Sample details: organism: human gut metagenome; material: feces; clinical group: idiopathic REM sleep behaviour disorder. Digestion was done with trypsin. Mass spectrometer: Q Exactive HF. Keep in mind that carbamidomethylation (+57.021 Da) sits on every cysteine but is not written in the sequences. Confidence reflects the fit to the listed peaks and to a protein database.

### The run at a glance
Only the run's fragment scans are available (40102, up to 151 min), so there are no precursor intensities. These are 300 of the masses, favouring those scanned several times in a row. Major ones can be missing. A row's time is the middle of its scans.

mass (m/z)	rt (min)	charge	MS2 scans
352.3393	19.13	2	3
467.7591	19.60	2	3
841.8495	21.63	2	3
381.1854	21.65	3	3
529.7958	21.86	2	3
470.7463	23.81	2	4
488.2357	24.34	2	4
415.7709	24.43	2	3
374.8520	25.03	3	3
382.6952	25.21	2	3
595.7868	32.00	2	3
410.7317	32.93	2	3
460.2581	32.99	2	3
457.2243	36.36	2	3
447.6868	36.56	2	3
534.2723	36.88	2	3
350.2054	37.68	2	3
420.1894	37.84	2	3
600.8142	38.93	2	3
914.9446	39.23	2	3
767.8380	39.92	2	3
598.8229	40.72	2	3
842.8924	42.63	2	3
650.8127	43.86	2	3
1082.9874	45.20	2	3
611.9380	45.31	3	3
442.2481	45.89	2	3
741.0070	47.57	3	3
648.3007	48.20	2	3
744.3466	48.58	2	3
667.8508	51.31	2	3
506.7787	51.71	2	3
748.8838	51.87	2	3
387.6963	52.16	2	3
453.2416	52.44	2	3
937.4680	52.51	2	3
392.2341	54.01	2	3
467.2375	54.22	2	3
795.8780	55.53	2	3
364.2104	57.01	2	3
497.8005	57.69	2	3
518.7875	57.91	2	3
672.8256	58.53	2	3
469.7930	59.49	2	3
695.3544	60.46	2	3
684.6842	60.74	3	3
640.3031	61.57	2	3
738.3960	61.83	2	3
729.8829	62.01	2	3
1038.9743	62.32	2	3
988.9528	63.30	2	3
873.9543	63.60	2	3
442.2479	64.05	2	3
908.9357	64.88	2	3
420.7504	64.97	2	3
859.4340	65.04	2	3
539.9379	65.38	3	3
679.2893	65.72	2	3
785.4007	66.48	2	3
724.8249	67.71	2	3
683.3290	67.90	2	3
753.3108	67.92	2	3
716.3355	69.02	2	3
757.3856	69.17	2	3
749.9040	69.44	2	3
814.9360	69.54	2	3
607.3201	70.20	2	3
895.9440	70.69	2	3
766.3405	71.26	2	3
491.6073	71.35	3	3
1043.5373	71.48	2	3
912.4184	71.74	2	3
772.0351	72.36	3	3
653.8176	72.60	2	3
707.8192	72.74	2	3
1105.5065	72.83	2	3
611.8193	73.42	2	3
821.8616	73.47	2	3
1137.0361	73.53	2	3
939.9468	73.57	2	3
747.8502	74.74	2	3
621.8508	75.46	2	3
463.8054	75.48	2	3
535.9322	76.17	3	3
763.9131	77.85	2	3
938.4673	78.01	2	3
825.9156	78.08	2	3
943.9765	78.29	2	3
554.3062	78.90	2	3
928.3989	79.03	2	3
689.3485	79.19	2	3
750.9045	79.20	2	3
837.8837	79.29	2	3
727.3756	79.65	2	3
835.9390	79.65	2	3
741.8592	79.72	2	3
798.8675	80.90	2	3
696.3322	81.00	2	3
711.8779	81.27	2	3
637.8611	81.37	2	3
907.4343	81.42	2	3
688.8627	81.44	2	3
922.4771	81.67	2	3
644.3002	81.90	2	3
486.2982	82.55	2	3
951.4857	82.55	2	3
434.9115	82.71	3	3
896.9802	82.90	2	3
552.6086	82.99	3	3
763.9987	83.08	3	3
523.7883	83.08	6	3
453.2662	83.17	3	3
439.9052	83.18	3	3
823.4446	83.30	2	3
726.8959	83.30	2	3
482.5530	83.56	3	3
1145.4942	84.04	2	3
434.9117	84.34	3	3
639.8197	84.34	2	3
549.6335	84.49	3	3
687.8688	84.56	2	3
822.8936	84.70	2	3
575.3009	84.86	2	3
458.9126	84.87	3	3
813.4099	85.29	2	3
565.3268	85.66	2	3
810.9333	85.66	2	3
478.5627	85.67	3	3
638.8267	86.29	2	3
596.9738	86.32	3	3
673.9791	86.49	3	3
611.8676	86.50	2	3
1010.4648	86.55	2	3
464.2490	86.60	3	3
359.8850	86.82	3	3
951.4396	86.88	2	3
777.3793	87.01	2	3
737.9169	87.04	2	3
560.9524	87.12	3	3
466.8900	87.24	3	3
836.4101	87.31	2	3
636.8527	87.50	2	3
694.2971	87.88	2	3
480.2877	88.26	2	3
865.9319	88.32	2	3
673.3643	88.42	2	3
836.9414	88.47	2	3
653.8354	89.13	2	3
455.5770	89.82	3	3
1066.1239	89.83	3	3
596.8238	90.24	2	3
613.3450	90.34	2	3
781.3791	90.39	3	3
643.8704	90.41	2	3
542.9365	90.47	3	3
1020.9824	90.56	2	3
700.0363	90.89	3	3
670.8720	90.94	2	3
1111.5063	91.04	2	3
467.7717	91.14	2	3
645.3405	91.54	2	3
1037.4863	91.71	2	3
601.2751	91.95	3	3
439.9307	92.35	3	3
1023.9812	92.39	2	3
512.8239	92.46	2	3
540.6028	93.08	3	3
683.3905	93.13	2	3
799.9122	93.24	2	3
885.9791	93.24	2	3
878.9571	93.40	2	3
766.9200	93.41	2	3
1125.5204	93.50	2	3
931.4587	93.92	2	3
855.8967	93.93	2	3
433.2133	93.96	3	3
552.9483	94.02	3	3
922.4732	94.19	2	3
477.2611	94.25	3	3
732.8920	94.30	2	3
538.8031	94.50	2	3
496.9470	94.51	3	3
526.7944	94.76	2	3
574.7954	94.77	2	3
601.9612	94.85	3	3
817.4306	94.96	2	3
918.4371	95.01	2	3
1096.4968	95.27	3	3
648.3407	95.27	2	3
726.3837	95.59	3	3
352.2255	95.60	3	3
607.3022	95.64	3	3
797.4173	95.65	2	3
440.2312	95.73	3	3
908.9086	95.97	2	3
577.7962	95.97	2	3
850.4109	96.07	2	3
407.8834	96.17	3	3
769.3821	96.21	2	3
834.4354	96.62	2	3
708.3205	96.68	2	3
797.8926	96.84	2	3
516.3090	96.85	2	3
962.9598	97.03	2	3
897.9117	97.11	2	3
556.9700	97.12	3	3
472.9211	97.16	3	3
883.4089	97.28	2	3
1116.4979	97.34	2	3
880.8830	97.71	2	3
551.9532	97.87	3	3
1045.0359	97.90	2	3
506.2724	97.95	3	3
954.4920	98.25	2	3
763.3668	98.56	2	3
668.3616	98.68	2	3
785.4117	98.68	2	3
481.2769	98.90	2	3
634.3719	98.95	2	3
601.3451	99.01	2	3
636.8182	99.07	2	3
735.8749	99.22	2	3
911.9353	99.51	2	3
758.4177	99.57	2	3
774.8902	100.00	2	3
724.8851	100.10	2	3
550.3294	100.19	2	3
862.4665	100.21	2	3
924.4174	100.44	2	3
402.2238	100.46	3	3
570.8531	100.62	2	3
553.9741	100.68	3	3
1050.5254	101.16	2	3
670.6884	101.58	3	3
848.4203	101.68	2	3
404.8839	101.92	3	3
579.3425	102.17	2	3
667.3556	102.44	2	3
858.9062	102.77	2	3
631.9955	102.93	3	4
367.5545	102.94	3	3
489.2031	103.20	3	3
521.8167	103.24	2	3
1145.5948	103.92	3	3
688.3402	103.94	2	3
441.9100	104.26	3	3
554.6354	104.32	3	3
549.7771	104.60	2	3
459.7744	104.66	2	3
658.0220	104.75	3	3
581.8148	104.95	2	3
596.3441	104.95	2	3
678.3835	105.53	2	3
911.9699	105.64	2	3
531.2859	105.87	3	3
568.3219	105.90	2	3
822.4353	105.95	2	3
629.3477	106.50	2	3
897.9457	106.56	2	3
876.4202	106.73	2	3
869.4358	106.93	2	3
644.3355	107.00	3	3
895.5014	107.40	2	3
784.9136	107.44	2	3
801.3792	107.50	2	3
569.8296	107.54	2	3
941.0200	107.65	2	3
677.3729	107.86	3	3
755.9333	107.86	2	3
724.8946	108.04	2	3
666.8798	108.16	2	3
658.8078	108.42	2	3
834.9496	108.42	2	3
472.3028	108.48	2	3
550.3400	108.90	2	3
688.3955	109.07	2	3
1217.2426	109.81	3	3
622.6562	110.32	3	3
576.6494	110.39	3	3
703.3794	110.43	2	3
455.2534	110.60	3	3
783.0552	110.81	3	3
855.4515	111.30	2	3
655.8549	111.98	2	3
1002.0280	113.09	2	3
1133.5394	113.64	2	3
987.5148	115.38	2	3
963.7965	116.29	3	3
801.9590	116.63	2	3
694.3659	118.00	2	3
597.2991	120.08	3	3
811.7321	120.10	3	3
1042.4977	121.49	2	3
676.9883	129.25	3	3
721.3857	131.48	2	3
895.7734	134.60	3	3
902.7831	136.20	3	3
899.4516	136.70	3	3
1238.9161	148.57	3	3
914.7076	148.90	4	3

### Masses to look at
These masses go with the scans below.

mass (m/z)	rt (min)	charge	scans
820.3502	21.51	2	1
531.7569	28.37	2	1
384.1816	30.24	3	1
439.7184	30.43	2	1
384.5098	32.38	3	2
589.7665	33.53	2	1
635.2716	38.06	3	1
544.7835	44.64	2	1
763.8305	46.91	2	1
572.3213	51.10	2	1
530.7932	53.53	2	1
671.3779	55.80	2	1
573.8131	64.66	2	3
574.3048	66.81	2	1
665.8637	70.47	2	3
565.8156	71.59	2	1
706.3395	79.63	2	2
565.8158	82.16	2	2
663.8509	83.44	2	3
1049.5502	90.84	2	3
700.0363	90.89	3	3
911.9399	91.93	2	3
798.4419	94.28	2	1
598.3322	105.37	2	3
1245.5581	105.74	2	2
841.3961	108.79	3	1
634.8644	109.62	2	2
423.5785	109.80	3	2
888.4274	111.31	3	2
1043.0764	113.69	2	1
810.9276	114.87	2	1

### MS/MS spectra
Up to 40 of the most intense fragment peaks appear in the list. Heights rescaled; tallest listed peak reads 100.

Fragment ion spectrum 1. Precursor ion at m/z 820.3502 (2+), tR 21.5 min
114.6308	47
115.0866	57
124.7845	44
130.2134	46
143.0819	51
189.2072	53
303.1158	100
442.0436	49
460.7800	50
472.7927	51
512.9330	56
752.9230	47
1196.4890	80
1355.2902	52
Peptide call: AAETADSTTDADSADAK
Probability correct: 0.60
Assigned peaks: 1196.49 = y12; 143.08 = b2; 115.09 = a2

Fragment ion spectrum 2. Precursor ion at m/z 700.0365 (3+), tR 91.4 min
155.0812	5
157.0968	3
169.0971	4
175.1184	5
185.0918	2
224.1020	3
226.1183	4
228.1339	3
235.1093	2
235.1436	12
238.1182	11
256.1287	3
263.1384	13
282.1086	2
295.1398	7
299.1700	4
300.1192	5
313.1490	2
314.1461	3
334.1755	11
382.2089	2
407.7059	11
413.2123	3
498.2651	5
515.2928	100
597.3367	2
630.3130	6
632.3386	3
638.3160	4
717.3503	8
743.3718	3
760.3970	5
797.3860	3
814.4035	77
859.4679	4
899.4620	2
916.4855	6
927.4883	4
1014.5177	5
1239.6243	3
Peptide call: VYAINAAGVGPASLPSDPATAR
Probability correct: 0.99
Assigned peaks: 175.12 = y1; 515.29 = y5; 630.31 = y6; 717.35 = y7; 814.40 = y8; 407.71 = y8^2; 927.49 = y9; 1014.52 = y10; 1239.62 = y13; 263.14 = b2; 334.18 = b3; 632.34 = b6; 760.40 = b8; 859.47 = b9; 916.49 = b10; 498.27 = y5-NH3; 743.37 = b8-NH3; 899.46 = b10-NH3; 235.14 = a2; 155.08 = GP internal; 157.10 = GV internal; 169.10 = PA internal; 185.09 = PS internal; 226.12 = GPA internal; 228.13 = IN internal; 235.11 = YA internal; 238.12 = PAS-H2O internal; 256.13 = PAS internal; 282.11 = PSD-H2O internal; 299.17 = AIN internal; 300.12 = PSD internal; 313.15 = GPAS internal; 314.15 = NAAG internal

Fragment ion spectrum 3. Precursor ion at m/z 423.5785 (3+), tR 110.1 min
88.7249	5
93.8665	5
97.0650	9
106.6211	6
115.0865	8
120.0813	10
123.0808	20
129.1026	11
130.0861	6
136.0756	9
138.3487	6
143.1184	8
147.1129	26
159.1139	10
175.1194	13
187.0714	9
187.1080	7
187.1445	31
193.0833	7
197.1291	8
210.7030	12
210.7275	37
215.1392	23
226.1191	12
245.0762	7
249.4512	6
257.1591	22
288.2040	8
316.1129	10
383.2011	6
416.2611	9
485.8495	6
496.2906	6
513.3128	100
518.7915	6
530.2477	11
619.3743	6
Peptide call: TLADEILPQLR
Probability correct: 0.99
Assigned peaks: 175.12 = y1; 288.20 = y2; 416.26 = y3; 513.31 = y4; 257.16 = y4^2; 215.14 = b2; 530.25 = b5; 496.29 = y4-NH3; 518.79 = y9-H2O^2; 197.13 = b2-H2O; 187.14 = a2; 187.07 = AD internal; 226.12 = PQ internal; 245.08 = DE internal; 316.11 = ADE internal

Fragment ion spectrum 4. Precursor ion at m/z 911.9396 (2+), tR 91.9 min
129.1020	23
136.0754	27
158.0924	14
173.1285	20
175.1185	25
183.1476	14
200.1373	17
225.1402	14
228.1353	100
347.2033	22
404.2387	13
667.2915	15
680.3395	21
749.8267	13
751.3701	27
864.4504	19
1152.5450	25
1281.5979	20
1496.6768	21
Peptide call: INVNTECQLS[Formyl]FAAATR
Probability correct: 0.75
Could also be: INVNTECQLSFAAAT[Formyl]R (0.10)
The fragments leave the site open.
Assigned peaks (best match): 175.12 = y1; 347.20 = y3; 751.37 = y7; 864.45 = y8; 1152.55 = y10; 1281.60 = y11; 1496.68 = y13; 228.14 = b2; 158.09 = y1-NH3; 200.14 = a2

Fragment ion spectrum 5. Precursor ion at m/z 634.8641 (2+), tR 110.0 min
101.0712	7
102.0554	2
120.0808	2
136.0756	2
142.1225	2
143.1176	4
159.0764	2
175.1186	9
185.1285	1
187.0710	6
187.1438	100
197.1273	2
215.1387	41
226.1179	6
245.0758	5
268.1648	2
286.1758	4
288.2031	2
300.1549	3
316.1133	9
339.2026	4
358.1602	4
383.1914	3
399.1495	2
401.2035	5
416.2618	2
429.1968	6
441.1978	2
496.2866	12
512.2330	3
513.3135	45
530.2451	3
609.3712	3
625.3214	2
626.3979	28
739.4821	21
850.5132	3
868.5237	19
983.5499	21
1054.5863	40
The same neutral mass as scan 3, in a different charge state and at about the same time. Recurring here: that scan's b2, b5, y1, y2, y3 and y4.
Peptide call: TLADEILPQLR
Probability correct: 0.99
Assigned peaks: 175.12 = y1; 288.20 = y2; 416.26 = y3; 513.31 = y4; 626.40 = y5; 739.48 = y6; 868.52 = y7; 983.55 = y8; 1054.59 = y9; 215.14 = b2; 286.18 = b3; 401.20 = b4; 530.25 = b5; 496.29 = y4-NH3; 609.37 = y5-NH3; 850.51 = y7-H2O; 197.13 = b2-H2O; 268.16 = b3-H2O; 383.19 = b4-H2O; 512.23 = b5-H2O; 625.32 = b6-H2O; 187.14 = a2; 159.08 = AD-CO internal; 185.13 = LA internal; 187.07 = AD internal; 226.12 = PQ internal; 245.08 = DE internal; 300.15 = LAD internal; 316.11 = ADE internal; 339.20 = LPQ internal; 358.16 = DEI internal; 429.20 = LADE internal; 101.07 = Imm-Q; 102.06 = Imm-E

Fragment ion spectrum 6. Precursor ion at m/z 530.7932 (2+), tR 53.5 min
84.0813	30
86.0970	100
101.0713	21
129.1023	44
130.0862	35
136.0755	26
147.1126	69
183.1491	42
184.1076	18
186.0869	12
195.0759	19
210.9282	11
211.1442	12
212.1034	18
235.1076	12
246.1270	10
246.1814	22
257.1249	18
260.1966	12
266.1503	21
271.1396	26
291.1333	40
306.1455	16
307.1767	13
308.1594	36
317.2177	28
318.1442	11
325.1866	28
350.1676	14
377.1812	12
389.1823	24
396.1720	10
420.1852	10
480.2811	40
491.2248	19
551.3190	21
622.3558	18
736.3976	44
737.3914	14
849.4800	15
Peptide call: NPINAAYAVK
Probability correct: 0.99
Assigned peaks: 147.11 = y1; 246.18 = y2; 317.22 = y3; 480.28 = y4; 551.32 = y5; 622.36 = y6; 736.40 = y7; 849.48 = y8; 212.10 = b2; 325.19 = b3; 129.10 = y1-H2O; 130.09 = y1-NH3; 195.08 = b2-NH3; 307.18 = b3-H2O; 308.16 = b3-NH3; 184.11 = a2; 183.15 = PI-CO internal; 186.09 = NA internal; 211.14 = PI internal; 235.11 = AY internal; 257.12 = NAA internal; 306.15 = AAY internal; 377.18 = AAYA internal; 420.19 = NAAY internal; 84.08 = Imm-K-NH3; 86.10 = Imm-L/I; 136.08 = Imm-Y

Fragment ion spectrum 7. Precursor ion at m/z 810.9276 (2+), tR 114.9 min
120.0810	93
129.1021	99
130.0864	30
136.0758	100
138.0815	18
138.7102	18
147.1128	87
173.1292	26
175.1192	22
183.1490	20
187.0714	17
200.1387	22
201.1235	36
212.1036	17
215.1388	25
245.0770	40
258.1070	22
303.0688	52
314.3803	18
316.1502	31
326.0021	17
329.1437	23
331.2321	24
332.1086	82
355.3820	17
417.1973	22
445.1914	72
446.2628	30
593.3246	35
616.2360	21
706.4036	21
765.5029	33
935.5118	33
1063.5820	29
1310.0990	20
Peptide call: ISDEIQTQIFDALK
Probability correct: 0.99
Assigned peaks: 147.11 = y1; 331.23 = y3; 446.26 = y4; 593.32 = y5; 706.40 = y6; 935.51 = y8; 1063.58 = y9; 201.12 = b2; 316.15 = b3; 445.19 = b4; 129.10 = y1-H2O; 130.09 = y1-NH3; 173.13 = a2; 417.20 = a4; 187.07 = DA internal; 245.08 = DE internal; 332.11 = SDE internal; 120.08 = Imm-F

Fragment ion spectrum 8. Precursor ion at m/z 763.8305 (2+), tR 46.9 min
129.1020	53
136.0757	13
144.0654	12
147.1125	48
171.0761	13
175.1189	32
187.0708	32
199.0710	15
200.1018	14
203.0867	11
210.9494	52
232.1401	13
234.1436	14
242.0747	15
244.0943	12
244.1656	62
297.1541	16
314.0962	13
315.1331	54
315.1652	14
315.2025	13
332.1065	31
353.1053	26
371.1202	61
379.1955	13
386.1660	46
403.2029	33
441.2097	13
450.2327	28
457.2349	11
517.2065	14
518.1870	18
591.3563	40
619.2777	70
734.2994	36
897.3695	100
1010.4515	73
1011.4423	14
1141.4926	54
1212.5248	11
Peptide call: ADQAMIYDSEGNGR
Probability correct: 0.99
Assigned peaks: 175.12 = y1; 232.14 = y2; 403.20 = y4; 619.28 = y6; 734.30 = y7; 897.37 = y8; 1010.45 = y9; 1141.49 = y10; 1212.52 = y11; 187.07 = b2; 315.13 = b3; 386.17 = b4; 517.21 = b5; 200.10 = QA internal; 244.09 = DQ internal; 314.10 = DSE-H2O internal; 332.11 = DSE internal; 136.08 = Imm-Y

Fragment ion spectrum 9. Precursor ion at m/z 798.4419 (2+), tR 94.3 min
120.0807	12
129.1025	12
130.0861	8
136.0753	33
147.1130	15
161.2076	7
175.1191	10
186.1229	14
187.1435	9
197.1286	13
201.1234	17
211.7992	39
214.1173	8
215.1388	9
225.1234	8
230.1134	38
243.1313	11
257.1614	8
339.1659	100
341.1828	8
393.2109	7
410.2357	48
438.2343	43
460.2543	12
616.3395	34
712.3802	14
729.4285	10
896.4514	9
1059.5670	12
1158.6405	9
Peptide call: [Gln->pyro-Glu]-QLNVVTTQLGVNAQK
Probability correct: 0.99
Assigned peaks: 147.11 = y1; 460.25 = y4; 616.34 = y6; 729.43 = y7; 1059.57 = y10; 1158.64 = y11; 225.12 = b2; 339.17 = b3; 438.23 = b4; 129.10 = y1-H2O; 130.09 = y1-NH3; 257.16 = y2-H2O; 197.13 = a2; 186.12 = NV-CO internal; 201.12 = VT internal; 214.12 = NV internal; 230.11 = TQ internal

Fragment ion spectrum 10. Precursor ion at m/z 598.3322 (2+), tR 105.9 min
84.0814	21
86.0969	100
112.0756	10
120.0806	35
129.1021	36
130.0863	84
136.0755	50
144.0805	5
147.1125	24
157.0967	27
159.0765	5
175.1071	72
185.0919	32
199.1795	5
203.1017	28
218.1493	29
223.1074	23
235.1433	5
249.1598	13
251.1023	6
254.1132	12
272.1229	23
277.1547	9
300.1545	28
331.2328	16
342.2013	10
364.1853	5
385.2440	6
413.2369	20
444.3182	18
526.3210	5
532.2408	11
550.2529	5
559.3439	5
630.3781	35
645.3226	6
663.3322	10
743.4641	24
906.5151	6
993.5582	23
Peptide call: TTSYLADLIAK
Probability correct: 0.99
Assigned peaks: 147.11 = y1; 218.15 = y2; 331.23 = y3; 444.32 = y4; 559.34 = y5; 630.38 = y6; 743.46 = y7; 993.56 = y9; 203.10 = b2; 129.10 = y1-H2O; 130.09 = y1-NH3; 185.09 = b2-H2O; 272.12 = b3-H2O; 175.11 = a2; 223.11 = SY-CO internal; 249.16 = YL-CO internal; 251.10 = SY internal; 277.15 = YL internal; 300.15 = LAD internal; 342.20 = DLI internal; 364.19 = SYL internal; 413.24 = LADL internal; 84.08 = Imm-K-NH3; 86.10 = Imm-L/I; 136.08 = Imm-Y

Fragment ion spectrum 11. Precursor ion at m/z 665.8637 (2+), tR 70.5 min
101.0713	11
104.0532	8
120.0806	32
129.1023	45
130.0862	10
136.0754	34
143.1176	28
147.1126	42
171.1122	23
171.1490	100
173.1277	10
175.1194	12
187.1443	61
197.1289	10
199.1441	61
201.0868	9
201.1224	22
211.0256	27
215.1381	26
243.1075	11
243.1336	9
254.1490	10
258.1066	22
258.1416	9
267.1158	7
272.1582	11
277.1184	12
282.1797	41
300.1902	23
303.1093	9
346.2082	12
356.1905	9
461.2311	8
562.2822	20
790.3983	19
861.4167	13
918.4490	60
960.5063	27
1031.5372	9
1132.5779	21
Peptide call: VVTLGADLTDAQK
Probability correct: 0.99
Assigned peaks: 147.11 = y1; 346.21 = y3; 461.23 = y4; 562.28 = y5; 790.40 = y7; 861.42 = y8; 918.45 = y9; 1031.54 = y10; 1132.58 = y11; 199.14 = b2; 300.19 = b3; 129.10 = y1-H2O; 130.09 = y1-NH3; 258.14 = y2-NH3; 282.18 = b3-H2O; 171.15 = a2; 143.12 = LG-CO internal; 171.11 = LG internal; 173.13 = VT-CO internal; 187.14 = TL-CO internal; 197.13 = TL-H2O internal; 201.12 = VT internal; 215.14 = TL internal; 254.15 = TLG-H2O internal; 272.16 = TLG internal; 101.07 = Imm-Q

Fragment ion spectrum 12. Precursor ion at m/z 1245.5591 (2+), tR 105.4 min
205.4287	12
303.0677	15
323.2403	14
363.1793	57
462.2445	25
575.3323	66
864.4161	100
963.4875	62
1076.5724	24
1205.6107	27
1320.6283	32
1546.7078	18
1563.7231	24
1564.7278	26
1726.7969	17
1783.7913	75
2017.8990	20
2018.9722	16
Peptide call: AASNESFGYNEDEIVSSDIVGMR
Probability correct: 0.99
Assigned peaks: 363.18 = y3; 462.24 = y4; 575.33 = y5; 864.42 = y8; 963.49 = y9; 1076.57 = y10; 1205.61 = y11; 1320.63 = y12; 1563.72 = y14; 1726.80 = y15; 1783.79 = y16; 2017.90 = y18; 1546.71 = y14-NH3; 1564.73 = y14 13C

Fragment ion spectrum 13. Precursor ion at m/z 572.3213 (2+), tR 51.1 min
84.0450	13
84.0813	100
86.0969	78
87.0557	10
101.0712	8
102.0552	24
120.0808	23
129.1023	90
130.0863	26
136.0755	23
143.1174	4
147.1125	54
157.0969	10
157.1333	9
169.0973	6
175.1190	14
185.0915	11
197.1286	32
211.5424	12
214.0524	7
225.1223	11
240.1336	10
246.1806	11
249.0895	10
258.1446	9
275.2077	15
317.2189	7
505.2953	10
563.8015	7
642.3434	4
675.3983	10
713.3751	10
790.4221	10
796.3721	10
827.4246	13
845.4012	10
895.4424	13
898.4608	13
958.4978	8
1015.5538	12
Peptide call: KGVDELANAVK
Probability correct: 0.99
Assigned peaks: 147.11 = y1; 246.18 = y2; 317.22 = y3; 642.34 = b6; 713.38 = b7; 827.42 = b8; 898.46 = b9; 129.10 = y1-H2O; 130.09 = y1-NH3; 169.10 = b2-NH3; 84.05 = Imm-E-H2O; 84.08 = Imm-K-NH3; 86.10 = Imm-L/I; 87.06 = Imm-N; 102.06 = Imm-E

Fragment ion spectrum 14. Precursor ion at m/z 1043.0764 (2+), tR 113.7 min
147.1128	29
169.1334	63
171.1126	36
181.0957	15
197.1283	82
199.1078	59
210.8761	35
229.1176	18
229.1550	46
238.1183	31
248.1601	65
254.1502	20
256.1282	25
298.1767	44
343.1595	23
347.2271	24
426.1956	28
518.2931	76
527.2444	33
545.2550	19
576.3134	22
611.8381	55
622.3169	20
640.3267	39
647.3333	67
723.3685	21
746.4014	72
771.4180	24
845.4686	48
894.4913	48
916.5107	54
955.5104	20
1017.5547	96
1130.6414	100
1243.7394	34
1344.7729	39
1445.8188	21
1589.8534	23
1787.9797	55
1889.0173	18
Peptide call: VPTPTGSTTILTAVVEGNVTK
Probability correct: 0.99
Assigned peaks: 147.11 = y1; 248.16 = y2; 347.23 = y3; 518.29 = y5; 647.33 = y6; 746.40 = y7; 845.47 = y8; 916.51 = y9; 1017.55 = y10; 1130.64 = y11; 1243.74 = y12; 1344.77 = y13; 1445.82 = y14; 1589.85 = y16; 1787.98 = y18; 894.49 = y18^2; 1889.02 = y19; 197.13 = b2; 298.18 = b3; 640.33 = b7; 955.51 = b10; 622.32 = b7-H2O; 723.37 = b8-H2O; 169.13 = a2; 171.11 = AV internal; 181.10 = PT-H2O internal; 199.11 = PT internal; 229.12 = VE internal; 238.12 = PTG-H2O internal; 256.13 = PTG internal; 343.16 = PTGS internal; 545.26 = PTGSTT internal

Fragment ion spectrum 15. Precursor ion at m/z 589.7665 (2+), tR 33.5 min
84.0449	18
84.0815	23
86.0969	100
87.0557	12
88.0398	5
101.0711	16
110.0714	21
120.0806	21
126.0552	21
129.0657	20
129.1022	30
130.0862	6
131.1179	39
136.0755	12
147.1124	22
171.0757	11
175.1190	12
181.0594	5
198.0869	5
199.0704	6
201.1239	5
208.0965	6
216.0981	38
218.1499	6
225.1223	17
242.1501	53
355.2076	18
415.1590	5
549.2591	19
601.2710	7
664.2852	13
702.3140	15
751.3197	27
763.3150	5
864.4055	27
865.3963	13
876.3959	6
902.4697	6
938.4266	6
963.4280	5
Peptide call: TNNFTS[Formyl]MHAK
Probability correct: 0.85
Assigned peaks: 147.11 = y1; 218.15 = y2; 355.21 = y3; 601.27 = y5; 702.31 = y6; 963.43 = y8; 216.10 = b2; 129.10 = y1-H2O; 130.09 = y1-NH3; 201.12 = y2-NH3; 198.09 = b2-H2O; 199.07 = b2-NH3; 84.08 = Imm-K-NH3; 87.06 = Imm-N; 110.07 = Imm-H; 120.08 = Imm-F

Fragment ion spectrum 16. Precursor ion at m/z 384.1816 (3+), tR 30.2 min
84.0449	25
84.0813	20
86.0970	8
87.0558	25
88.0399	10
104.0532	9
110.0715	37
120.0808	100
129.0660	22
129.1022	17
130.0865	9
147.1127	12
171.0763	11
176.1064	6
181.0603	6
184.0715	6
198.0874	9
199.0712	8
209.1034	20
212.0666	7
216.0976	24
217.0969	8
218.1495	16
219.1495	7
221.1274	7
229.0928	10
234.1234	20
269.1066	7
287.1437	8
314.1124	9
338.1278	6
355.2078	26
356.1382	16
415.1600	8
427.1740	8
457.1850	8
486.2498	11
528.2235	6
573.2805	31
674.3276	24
Against scan 15, the neutral mass is about 28.00 Da lighter. Shared peaks include scan 15's b2, y1, y2 and y3. Moved by the same mass: scan 15's y5 to 573.28, y6 to 674.33.
Peptide call: TNNFTSMHAK
Probability correct: 0.99
Assigned peaks: 147.11 = y1; 218.15 = y2; 355.21 = y3; 486.25 = y4; 573.28 = y5; 287.14 = y5^2; 674.33 = y6; 216.10 = b2; 129.10 = y1-H2O; 130.09 = y1-NH3; 198.09 = b2-H2O; 199.07 = b2-NH3; 209.10 = HA internal; 229.09 = NN internal; 269.11 = MH internal; 338.13 = SMH-H2O internal; 356.14 = SMH internal; 427.17 = SMHA internal; 457.19 = TSMH internal; 84.08 = Imm-K-NH3; 87.06 = Imm-N; 104.05 = Imm-M; 110.07 = Imm-H; 120.08 = Imm-F

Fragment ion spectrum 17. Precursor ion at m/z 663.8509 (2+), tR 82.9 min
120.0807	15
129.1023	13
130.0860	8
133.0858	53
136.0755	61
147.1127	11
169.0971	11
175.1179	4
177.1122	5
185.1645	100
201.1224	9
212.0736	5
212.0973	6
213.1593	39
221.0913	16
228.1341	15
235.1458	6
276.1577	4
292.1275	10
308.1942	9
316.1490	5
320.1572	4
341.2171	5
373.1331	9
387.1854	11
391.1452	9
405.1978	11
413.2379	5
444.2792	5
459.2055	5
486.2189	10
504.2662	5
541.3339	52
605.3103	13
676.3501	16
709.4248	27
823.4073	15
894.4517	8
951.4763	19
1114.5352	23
Peptide call: IVYGAFATVEEK
Probability correct: 0.99
Assigned peaks: 147.11 = y1; 276.16 = y2; 405.20 = y3; 504.27 = y4; 605.31 = y5; 676.35 = y6; 894.45 = y8; 951.48 = y9; 1114.54 = y10; 213.16 = b2; 129.10 = y1-H2O; 130.09 = y1-NH3; 387.19 = y3-H2O; 185.16 = a2; 201.12 = TV internal; 221.09 = YG internal; 292.13 = YGA internal; 320.16 = VYG internal; 459.21 = TVEE internal; 120.08 = Imm-F; 136.08 = Imm-Y

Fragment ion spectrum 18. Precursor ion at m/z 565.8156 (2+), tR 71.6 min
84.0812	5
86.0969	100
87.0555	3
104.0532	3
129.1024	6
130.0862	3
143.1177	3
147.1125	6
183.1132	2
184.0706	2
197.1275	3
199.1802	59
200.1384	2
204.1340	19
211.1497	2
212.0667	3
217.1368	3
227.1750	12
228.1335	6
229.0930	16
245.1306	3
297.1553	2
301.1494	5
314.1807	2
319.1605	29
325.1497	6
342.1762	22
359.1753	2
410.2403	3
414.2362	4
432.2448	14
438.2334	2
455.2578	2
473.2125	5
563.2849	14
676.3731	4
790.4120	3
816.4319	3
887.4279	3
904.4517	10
Peptide call: LINNIMLDGK
Probability correct: 0.90
Could also be: LINNIMIDGK (0.10)
Leucine and isoleucine cannot be told apart here.
Assigned peaks (best match): 147.11 = y1; 204.13 = y2; 319.16 = y3; 432.24 = y4; 563.28 = y5; 676.37 = y6; 790.41 = y7; 904.45 = y8; 227.18 = b2; 455.26 = b4; 129.10 = y1-H2O; 130.09 = y1-NH3; 301.15 = y3-H2O; 414.24 = y4-H2O; 887.43 = y8-NH3; 438.23 = b4-NH3; 199.18 = a2; 200.14 = IN-CO internal; 217.14 = IM-CO internal; 228.13 = IN internal; 229.09 = NN internal; 245.13 = IM internal; 342.18 = INN internal; 359.18 = NIM internal; 84.08 = Imm-K-NH3; 86.10 = Imm-L/I; 87.06 = Imm-N; 104.05 = Imm-M

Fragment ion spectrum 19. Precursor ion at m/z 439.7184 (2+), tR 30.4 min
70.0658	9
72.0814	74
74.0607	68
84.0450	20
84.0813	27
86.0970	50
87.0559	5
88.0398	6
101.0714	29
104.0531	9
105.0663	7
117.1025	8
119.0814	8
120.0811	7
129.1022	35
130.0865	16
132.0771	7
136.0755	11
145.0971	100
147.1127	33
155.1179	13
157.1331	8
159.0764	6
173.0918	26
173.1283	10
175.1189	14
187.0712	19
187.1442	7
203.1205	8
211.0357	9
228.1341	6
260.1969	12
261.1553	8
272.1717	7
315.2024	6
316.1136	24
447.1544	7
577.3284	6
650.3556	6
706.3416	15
Peptide call: TAGEEMIK
Probability correct: 0.90
Assigned peaks: 147.11 = y1; 260.20 = y2; 706.34 = y6; 173.09 = b2; 129.10 = y1-H2O; 130.09 = y1-NH3; 74.06 = a1; 145.10 = a2; 159.08 = GE-CO internal; 187.07 = GE internal; 316.11 = GEE internal; 447.15 = GEEM internal; 84.05 = Imm-E-H2O; 84.08 = Imm-K-NH3; 86.10 = Imm-L/I; 104.05 = Imm-M

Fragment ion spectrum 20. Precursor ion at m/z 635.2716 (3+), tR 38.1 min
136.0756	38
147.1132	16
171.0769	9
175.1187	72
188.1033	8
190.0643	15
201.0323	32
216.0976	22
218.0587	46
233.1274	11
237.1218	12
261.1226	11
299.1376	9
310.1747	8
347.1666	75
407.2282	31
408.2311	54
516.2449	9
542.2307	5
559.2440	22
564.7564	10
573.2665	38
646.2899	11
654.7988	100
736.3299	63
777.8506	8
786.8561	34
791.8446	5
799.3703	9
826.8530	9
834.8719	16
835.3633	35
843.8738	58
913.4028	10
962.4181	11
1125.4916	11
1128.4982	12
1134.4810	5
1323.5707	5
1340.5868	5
Peptide call: GCNTYYNTNTRPDGDR
Probability correct: 0.99
Assigned peaks: 175.12 = y1; 347.17 = y3; 559.24 = y5; 516.24 = y9^2; 573.27 = y10^2; 654.80 = y11^2; 736.33 = y12^2; 786.86 = y13^2; 843.87 = y14^2; 218.06 = b2; 799.37 = y7-NH3; 913.40 = y8-NH3; 1128.50 = y10-NH3; 564.76 = y10-NH3^2; 646.29 = y11-NH3^2; 777.85 = y13-H2O^2; 834.87 = y14-H2O^2; 835.36 = y14-NH3^2; 190.06 = a2; 188.10 = NT-CO internal; 216.10 = NT internal; 136.08 = Imm-Y

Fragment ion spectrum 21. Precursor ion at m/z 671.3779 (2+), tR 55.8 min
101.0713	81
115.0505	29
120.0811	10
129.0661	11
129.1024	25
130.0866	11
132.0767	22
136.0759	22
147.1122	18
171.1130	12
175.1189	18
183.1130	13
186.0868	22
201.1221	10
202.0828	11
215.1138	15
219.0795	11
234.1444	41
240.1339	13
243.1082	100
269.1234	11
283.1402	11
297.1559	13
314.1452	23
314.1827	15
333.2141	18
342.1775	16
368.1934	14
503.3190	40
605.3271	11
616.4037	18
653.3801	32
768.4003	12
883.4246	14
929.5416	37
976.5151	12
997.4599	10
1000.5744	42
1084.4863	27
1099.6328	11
Peptide call: GGQVAGQQIGLVSK
Probability correct: 0.99
Assigned peaks: 147.11 = y1; 234.14 = y2; 333.21 = y3; 503.32 = y5; 616.40 = y6; 929.54 = y9; 1000.57 = y10; 1099.63 = y11; 115.05 = b2; 243.11 = b3; 342.18 = b4; 129.10 = y1-H2O; 130.09 = y1-NH3; 215.11 = a3; 314.18 = a4; 129.07 = AG internal; 171.11 = VA internal; 186.09 = GQ internal; 314.15 = GQQ internal; 101.07 = Imm-Q

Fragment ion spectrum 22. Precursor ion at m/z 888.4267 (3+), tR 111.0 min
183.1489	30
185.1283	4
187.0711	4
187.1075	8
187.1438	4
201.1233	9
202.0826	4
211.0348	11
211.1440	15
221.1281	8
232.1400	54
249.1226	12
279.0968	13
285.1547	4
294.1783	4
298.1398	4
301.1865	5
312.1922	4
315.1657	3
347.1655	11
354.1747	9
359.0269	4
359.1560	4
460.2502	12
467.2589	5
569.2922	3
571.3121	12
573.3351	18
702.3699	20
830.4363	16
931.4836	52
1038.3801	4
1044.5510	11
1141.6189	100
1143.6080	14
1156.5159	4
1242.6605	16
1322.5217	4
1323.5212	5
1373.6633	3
Peptide call: AVNSLDEEGEYDVTPITQEIIDGR
Probability correct: 0.99
Assigned peaks: 232.14 = y2; 347.17 = y3; 460.25 = y4; 573.34 = y5; 702.37 = y6; 830.44 = y7; 931.48 = y8; 1044.55 = y9; 1141.62 = y10; 571.31 = y10^2; 1242.66 = y11; 285.15 = b3; 1322.52 = b12; 354.17 = b4-H2O; 467.26 = b5-H2O; 183.15 = PI-CO internal; 187.07 = EG internal; 201.12 = SL internal; 202.08 = NS internal; 211.14 = PI internal; 279.10 = YD internal; 294.18 = TPI-H2O internal; 312.19 = TPI internal; 315.17 = NSL internal; 359.16 = TQE internal; 569.29 = PITQE internal; 1323.52 = b12 13C

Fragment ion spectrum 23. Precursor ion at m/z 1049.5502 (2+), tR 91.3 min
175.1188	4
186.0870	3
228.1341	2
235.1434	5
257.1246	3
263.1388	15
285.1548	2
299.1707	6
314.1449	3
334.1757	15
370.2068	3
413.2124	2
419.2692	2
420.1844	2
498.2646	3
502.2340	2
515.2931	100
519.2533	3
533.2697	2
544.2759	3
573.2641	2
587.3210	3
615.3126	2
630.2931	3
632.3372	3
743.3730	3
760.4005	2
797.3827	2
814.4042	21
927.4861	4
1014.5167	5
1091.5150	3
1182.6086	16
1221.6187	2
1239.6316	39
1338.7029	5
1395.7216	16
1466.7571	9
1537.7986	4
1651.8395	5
The same neutral mass as scan 2, at another charge and at about the same time. The peaks in common include that scan's b6, b8, y1, y5, y8, y9, y10 and y13.
Peptide call: VYAINAAGVGPASLPSDPATAR
Probability correct: 0.99
Assigned peaks: 175.12 = y1; 515.29 = y5; 814.40 = y8; 927.49 = y9; 1014.52 = y10; 1182.61 = y12; 1239.63 = y13; 1338.70 = y14; 1395.72 = y15; 1466.76 = y16; 1537.80 = y17; 1651.84 = y18; 263.14 = b2; 334.18 = b3; 632.34 = b6; 760.40 = b8; 498.26 = y5-NH3; 797.38 = y8-NH3; 1221.62 = y13-H2O; 544.28 = b5-NH3; 615.31 = b6-NH3; 743.37 = b8-NH3; 235.14 = a2; 186.09 = NA internal; 228.13 = IN internal; 257.12 = NAA internal; 285.15 = AGVG internal; 299.17 = AIN internal; 314.14 = NAAG internal; 370.21 = AINA internal

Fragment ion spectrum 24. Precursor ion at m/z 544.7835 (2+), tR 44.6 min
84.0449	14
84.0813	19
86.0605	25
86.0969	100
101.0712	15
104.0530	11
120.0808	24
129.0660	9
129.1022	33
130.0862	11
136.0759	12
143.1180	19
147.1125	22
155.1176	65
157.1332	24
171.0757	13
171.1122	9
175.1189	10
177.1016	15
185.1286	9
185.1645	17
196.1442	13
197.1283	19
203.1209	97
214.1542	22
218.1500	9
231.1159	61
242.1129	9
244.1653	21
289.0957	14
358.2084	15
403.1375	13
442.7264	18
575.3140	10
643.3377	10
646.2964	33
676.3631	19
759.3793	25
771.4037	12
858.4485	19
Peptide call: VMVICQNPK
Probability correct: 0.99
Assigned peaks: 147.11 = y1; 244.17 = y2; 358.21 = y3; 646.30 = y5; 759.38 = y6; 858.45 = y7; 231.12 = b2; 129.10 = y1-H2O; 130.09 = y1-NH3; 203.12 = a2; 289.10 = CQ internal; 403.14 = CQN internal; 84.04 = Imm-Q-NH3; 84.08 = Imm-K-NH3; 86.10 = Imm-L/I; 101.07 = Imm-Q; 104.05 = Imm-M

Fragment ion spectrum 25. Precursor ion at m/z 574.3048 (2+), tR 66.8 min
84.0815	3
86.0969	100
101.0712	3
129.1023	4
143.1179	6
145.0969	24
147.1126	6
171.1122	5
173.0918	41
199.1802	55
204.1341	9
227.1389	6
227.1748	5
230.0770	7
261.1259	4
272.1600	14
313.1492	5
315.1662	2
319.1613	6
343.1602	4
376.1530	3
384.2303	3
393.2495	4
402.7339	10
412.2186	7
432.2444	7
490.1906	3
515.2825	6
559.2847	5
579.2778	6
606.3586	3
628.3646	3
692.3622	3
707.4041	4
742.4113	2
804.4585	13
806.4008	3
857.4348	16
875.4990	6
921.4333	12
Against scan 18, this peptide measures about 16.98 Da heavier. The peaks in common include scan 18's b2, y1, y2, y3 and y4. Shifted by that mass: scan 18's y8 to 921.43.
Peptide call: LIN[Deamidated]NIM[Oxidation]LDGK
Probability correct: 0.65
Could also be: LIN[Deamidated]NIM[Oxidation]IDGK (0.30)
Leucine and isoleucine cannot be told apart here.
Assigned peaks (best match): 147.11 = y1; 204.13 = y2; 319.16 = y3; 432.24 = y4; 579.28 = y5; 692.36 = y6; 806.40 = y7; 921.43 = y8; 227.17 = b2; 129.10 = y1-H2O; 515.28 = y5-CH4SO; 628.36 = y6-CH4SO; 742.41 = y7-CH4SO; 857.43 = y8-CH4SO; 199.18 = a2; 230.08 = N[Deamidated]N internal; 261.13 = IM[Oxidation] internal; 343.16 = IN[Deamidated]N internal; 376.15 = M[Oxidation]LD internal; 84.08 = Imm-K-NH3; 86.10 = Imm-L/I

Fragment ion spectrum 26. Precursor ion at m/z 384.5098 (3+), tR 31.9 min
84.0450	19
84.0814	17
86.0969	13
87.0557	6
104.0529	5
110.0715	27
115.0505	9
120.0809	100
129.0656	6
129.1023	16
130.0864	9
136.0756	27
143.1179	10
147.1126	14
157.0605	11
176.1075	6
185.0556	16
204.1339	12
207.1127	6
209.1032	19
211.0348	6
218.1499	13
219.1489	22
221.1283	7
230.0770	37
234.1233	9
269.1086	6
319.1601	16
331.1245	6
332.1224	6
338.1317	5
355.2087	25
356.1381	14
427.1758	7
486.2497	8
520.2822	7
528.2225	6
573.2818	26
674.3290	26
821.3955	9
Relative to scan 16, this peptide measures about 0.98 Da heavier. Shared peaks include scan 16's y1, y2, y3, y4, y5 and y6.
Peptide call: TN[Deamidated]NFTSMHAK
Probability correct: 0.60
Could also be: TNN[Deamidated]FTSMHAK (0.40)
The fragments leave the site open.
Assigned peaks (best match): 147.11 = y1; 218.15 = y2; 355.21 = y3; 486.25 = y4; 573.28 = y5; 674.33 = y6; 821.40 = y7; 331.12 = b3; 129.10 = y1-H2O; 130.09 = y1-NH3; 209.10 = HA internal; 230.08 = N[Deamidated]N internal; 269.11 = MH internal; 356.14 = SMH internal; 427.18 = SMHA internal; 84.08 = Imm-K-NH3; 87.06 = Imm-N; 104.05 = Imm-M; 110.07 = Imm-H; 120.08 = Imm-F

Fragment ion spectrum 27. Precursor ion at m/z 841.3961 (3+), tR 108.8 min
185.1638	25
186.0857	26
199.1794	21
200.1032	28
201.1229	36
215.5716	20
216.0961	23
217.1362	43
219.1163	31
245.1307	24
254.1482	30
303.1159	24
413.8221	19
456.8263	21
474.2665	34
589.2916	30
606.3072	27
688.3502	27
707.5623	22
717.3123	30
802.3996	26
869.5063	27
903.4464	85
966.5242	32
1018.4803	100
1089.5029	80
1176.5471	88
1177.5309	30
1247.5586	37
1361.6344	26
Peptide call: MLDTANAMAQLNASADTNVDDLAR at M+1
Probability correct: 0.90
Assigned peaks: 474.27 = y4; 589.29 = y5; 688.35 = y6; 802.40 = y7; 903.45 = y8; 1018.48 = y9; 1089.50 = y10; 1176.55 = y11; 1361.63 = y13; 245.13 = b2; 717.31 = b7; 217.14 = a2; 186.09 = AN internal; 200.10 = AQ internal; 216.10 = TN internal

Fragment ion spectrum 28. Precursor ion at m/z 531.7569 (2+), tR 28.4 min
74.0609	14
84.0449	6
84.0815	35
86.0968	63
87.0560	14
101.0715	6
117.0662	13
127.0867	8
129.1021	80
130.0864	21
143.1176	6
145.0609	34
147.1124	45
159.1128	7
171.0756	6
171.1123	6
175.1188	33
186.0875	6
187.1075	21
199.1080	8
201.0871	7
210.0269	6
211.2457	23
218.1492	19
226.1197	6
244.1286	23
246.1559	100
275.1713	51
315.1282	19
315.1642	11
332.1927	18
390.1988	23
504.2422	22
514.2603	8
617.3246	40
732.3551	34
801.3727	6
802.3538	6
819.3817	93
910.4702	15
Peptide call: SGVSDLNDGAK
Probability correct: 0.99
Assigned peaks: 147.11 = y1; 218.15 = y2; 275.17 = y3; 390.20 = y4; 504.24 = y5; 617.32 = y6; 732.36 = y7; 819.38 = y8; 145.06 = b2; 244.13 = b3; 129.10 = y1-H2O; 130.09 = y1-NH3; 801.37 = y8-H2O; 802.35 = y8-NH3; 226.12 = b3-H2O; 117.07 = a2; 159.11 = VS-CO internal; 187.11 = VS internal; 84.08 = Imm-K-NH3; 86.10 = Imm-L/I; 87.06 = Imm-N

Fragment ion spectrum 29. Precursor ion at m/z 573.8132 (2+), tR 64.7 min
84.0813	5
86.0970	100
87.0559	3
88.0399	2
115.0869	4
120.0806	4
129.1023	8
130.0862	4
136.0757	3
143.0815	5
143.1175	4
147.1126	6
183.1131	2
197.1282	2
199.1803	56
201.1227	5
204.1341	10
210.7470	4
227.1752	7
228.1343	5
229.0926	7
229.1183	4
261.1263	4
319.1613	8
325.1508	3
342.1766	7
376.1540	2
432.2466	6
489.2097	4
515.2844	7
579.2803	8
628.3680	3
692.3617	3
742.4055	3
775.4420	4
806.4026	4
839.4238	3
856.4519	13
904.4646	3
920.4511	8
Against scan 18, the neutral mass is about 16.00 Da heavier. The peaks in common include scan 18's b2, y1, y2, y3 and y4. Moved by the same mass: scan 18's y5 to 579.28, y6 to 692.36, y7 to 806.40, y8 to 920.45.
Peptide call: LINNIM[Oxidation]LDGK
Probability correct: 0.90
Could also be: LINNIM[Oxidation]IDGK (0.10)
Leucine and isoleucine cannot be told apart here.
Assigned peaks (best match): 147.11 = y1; 204.13 = y2; 319.16 = y3; 432.25 = y4; 579.28 = y5; 692.36 = y6; 806.40 = y7; 920.45 = y8; 227.18 = b2; 129.10 = y1-H2O; 130.09 = y1-NH3; 515.28 = y5-CH4SO; 628.37 = y6-CH4SO; 742.41 = y7-CH4SO; 856.45 = y8-CH4SO; 199.18 = a2; 201.12 = LD-CO internal; 228.13 = IN internal; 229.09 = NN internal; 229.12 = LD internal; 261.13 = IM[Oxidation] internal; 342.18 = INN internal; 376.15 = M[Oxidation]LD internal; 489.21 = NNIM[Oxidation] internal; 84.08 = Imm-K-NH3; 86.10 = Imm-L/I; 87.06 = Imm-N; 88.04 = Imm-D

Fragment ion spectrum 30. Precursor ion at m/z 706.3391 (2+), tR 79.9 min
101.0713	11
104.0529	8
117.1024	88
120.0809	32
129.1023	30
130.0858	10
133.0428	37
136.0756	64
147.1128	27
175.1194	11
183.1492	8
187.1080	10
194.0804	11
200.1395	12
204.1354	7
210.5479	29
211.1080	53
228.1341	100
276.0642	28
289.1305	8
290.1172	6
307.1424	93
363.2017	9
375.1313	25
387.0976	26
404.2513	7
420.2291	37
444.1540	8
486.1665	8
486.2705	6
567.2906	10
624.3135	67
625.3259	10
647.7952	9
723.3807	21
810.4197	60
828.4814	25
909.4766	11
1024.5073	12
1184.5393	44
Peptide call: VQCDVSVGFICK
Probability correct: 0.99
Assigned peaks: 147.11 = y1; 307.14 = y2; 420.23 = y3; 567.29 = y4; 624.31 = y5; 723.38 = y6; 810.42 = y7; 909.48 = y8; 1024.51 = y9; 1184.54 = y10; 228.13 = b2; 129.10 = y1-H2O; 130.09 = y1-NH3; 289.13 = y2-H2O; 290.12 = y2-NH3; 647.80 = y11-H2O^2; 211.11 = b2-NH3; 486.17 = b4-NH3; 200.14 = a2; 187.11 = VS internal; 276.06 = CD internal; 375.13 = CDV internal; 101.07 = Imm-Q; 120.08 = Imm-F; 133.04 = Imm-C(cam)

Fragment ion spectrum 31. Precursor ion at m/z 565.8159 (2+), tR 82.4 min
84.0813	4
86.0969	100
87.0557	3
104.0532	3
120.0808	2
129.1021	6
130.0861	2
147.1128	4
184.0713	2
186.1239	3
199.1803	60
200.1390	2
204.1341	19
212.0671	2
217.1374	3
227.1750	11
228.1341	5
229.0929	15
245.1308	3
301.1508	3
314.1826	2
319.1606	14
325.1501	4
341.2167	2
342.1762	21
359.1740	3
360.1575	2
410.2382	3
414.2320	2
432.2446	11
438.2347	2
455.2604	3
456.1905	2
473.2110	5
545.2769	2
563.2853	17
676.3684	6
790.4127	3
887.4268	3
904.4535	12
Same precursor as scan 18, but 11 min later. Shared peaks include scan 18's y1, y2, y3, y4, y5, y6, y7 and y8.
Peptide call: LINNIMLDGK
Probability correct: 0.90
Could also be: LINNIMIDGK (0.10)
Leucine and isoleucine cannot be told apart here.
Assigned peaks (best match): 147.11 = y1; 204.13 = y2; 319.16 = y3; 432.24 = y4; 563.29 = y5; 676.37 = y6; 790.41 = y7; 904.45 = y8; 227.18 = b2; 341.22 = b3; 455.26 = b4; 129.10 = y1-H2O; 130.09 = y1-NH3; 186.12 = y2-H2O; 301.15 = y3-H2O; 414.23 = y4-H2O; 545.28 = y5-H2O; 887.43 = y8-NH3; 438.23 = b4-NH3; 199.18 = a2; 200.14 = IN-CO internal; 217.14 = IM-CO internal; 228.13 = IN internal; 229.09 = NN internal; 245.13 = IM internal; 342.18 = INN internal; 359.17 = NIM internal; 360.16 = MLD internal; 84.08 = Imm-K-NH3; 86.10 = Imm-L/I; 87.06 = Imm-N; 104.05 = Imm-M

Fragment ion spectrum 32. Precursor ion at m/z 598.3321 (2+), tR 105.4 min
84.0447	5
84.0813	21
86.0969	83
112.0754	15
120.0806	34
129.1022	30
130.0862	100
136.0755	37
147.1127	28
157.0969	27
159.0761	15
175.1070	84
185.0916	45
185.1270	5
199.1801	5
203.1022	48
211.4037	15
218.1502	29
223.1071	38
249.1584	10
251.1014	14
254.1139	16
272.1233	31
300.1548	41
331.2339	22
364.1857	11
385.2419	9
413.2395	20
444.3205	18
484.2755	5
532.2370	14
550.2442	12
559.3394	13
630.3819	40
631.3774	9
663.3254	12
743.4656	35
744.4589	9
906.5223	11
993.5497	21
Same precursor as scan 10. The peaks in common include that scan's b2, y1, y2, y3, y4, y5, y6 and y7.
Peptide call: TTSYLADLIAK
Probability correct: 0.99
Assigned peaks: 147.11 = y1; 218.15 = y2; 331.23 = y3; 444.32 = y4; 559.34 = y5; 630.38 = y6; 743.47 = y7; 906.52 = y8; 203.10 = b2; 129.10 = y1-H2O; 130.09 = y1-NH3; 185.09 = b2-H2O; 272.12 = b3-H2O; 175.11 = a2; 185.13 = LA internal; 223.11 = SY-CO internal; 251.10 = SY internal; 300.15 = LAD internal; 364.19 = SYL internal; 413.24 = LADL internal; 84.08 = Imm-K-NH3; 86.10 = Imm-L/I; 136.08 = Imm-Y

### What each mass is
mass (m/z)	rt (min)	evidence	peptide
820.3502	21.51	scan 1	AAETADSTTDADSADAK (uncertain)
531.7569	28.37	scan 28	SGVSDLNDGAK
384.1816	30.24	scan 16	TNNFTSMHAK
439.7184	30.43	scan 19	TAGEEMIK
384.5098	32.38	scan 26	TN[Deamidated]NFTSMHAK (site uncertain)
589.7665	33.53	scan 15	TNNFTS[Formyl]MHAK
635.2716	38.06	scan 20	GCNTYYNTNTRPDGDR
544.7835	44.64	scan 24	VMVICQNPK
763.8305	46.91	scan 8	ADQAMIYDSEGNGR
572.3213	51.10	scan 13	KGVDELANAVK
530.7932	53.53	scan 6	NPINAAYAVK
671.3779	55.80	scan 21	GGQVAGQQIGLVSK
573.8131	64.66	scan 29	LINNIM[Oxidation]LDGK
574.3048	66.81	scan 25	LIN[Deamidated]NIM[Oxidation]LDGK (I or L uncertain)
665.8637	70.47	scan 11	VVTLGADLTDAQK
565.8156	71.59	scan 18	LINNIMLDGK
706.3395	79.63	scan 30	VQCDVSVGFICK
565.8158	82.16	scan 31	LINNIMLDGK
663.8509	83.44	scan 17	IVYGAFATVEEK
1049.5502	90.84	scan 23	VYAINAAGVGPASLPSDPATAR
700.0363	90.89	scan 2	VYAINAAGVGPASLPSDPATAR
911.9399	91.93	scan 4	INVNTECQLS[Formyl]FAAATR (site uncertain)
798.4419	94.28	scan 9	[Gln->pyro-Glu]-QLNVVTTQLGVNAQK
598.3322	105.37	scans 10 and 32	TTSYLADLIAK
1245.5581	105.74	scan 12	AASNESFGYNEDEIVSSDIVGMR
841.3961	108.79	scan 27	MLDTANAMAQLNASADTNVDDLAR at M+1
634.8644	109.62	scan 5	TLADEILPQLR
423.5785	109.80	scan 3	TLADEILPQLR
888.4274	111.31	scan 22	AVNSLDEEGEYDVTPITQEIIDGR
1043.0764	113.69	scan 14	VPTPTGSTTILTAVVEGNVTK
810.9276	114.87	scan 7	ISDEIQTQIFDALK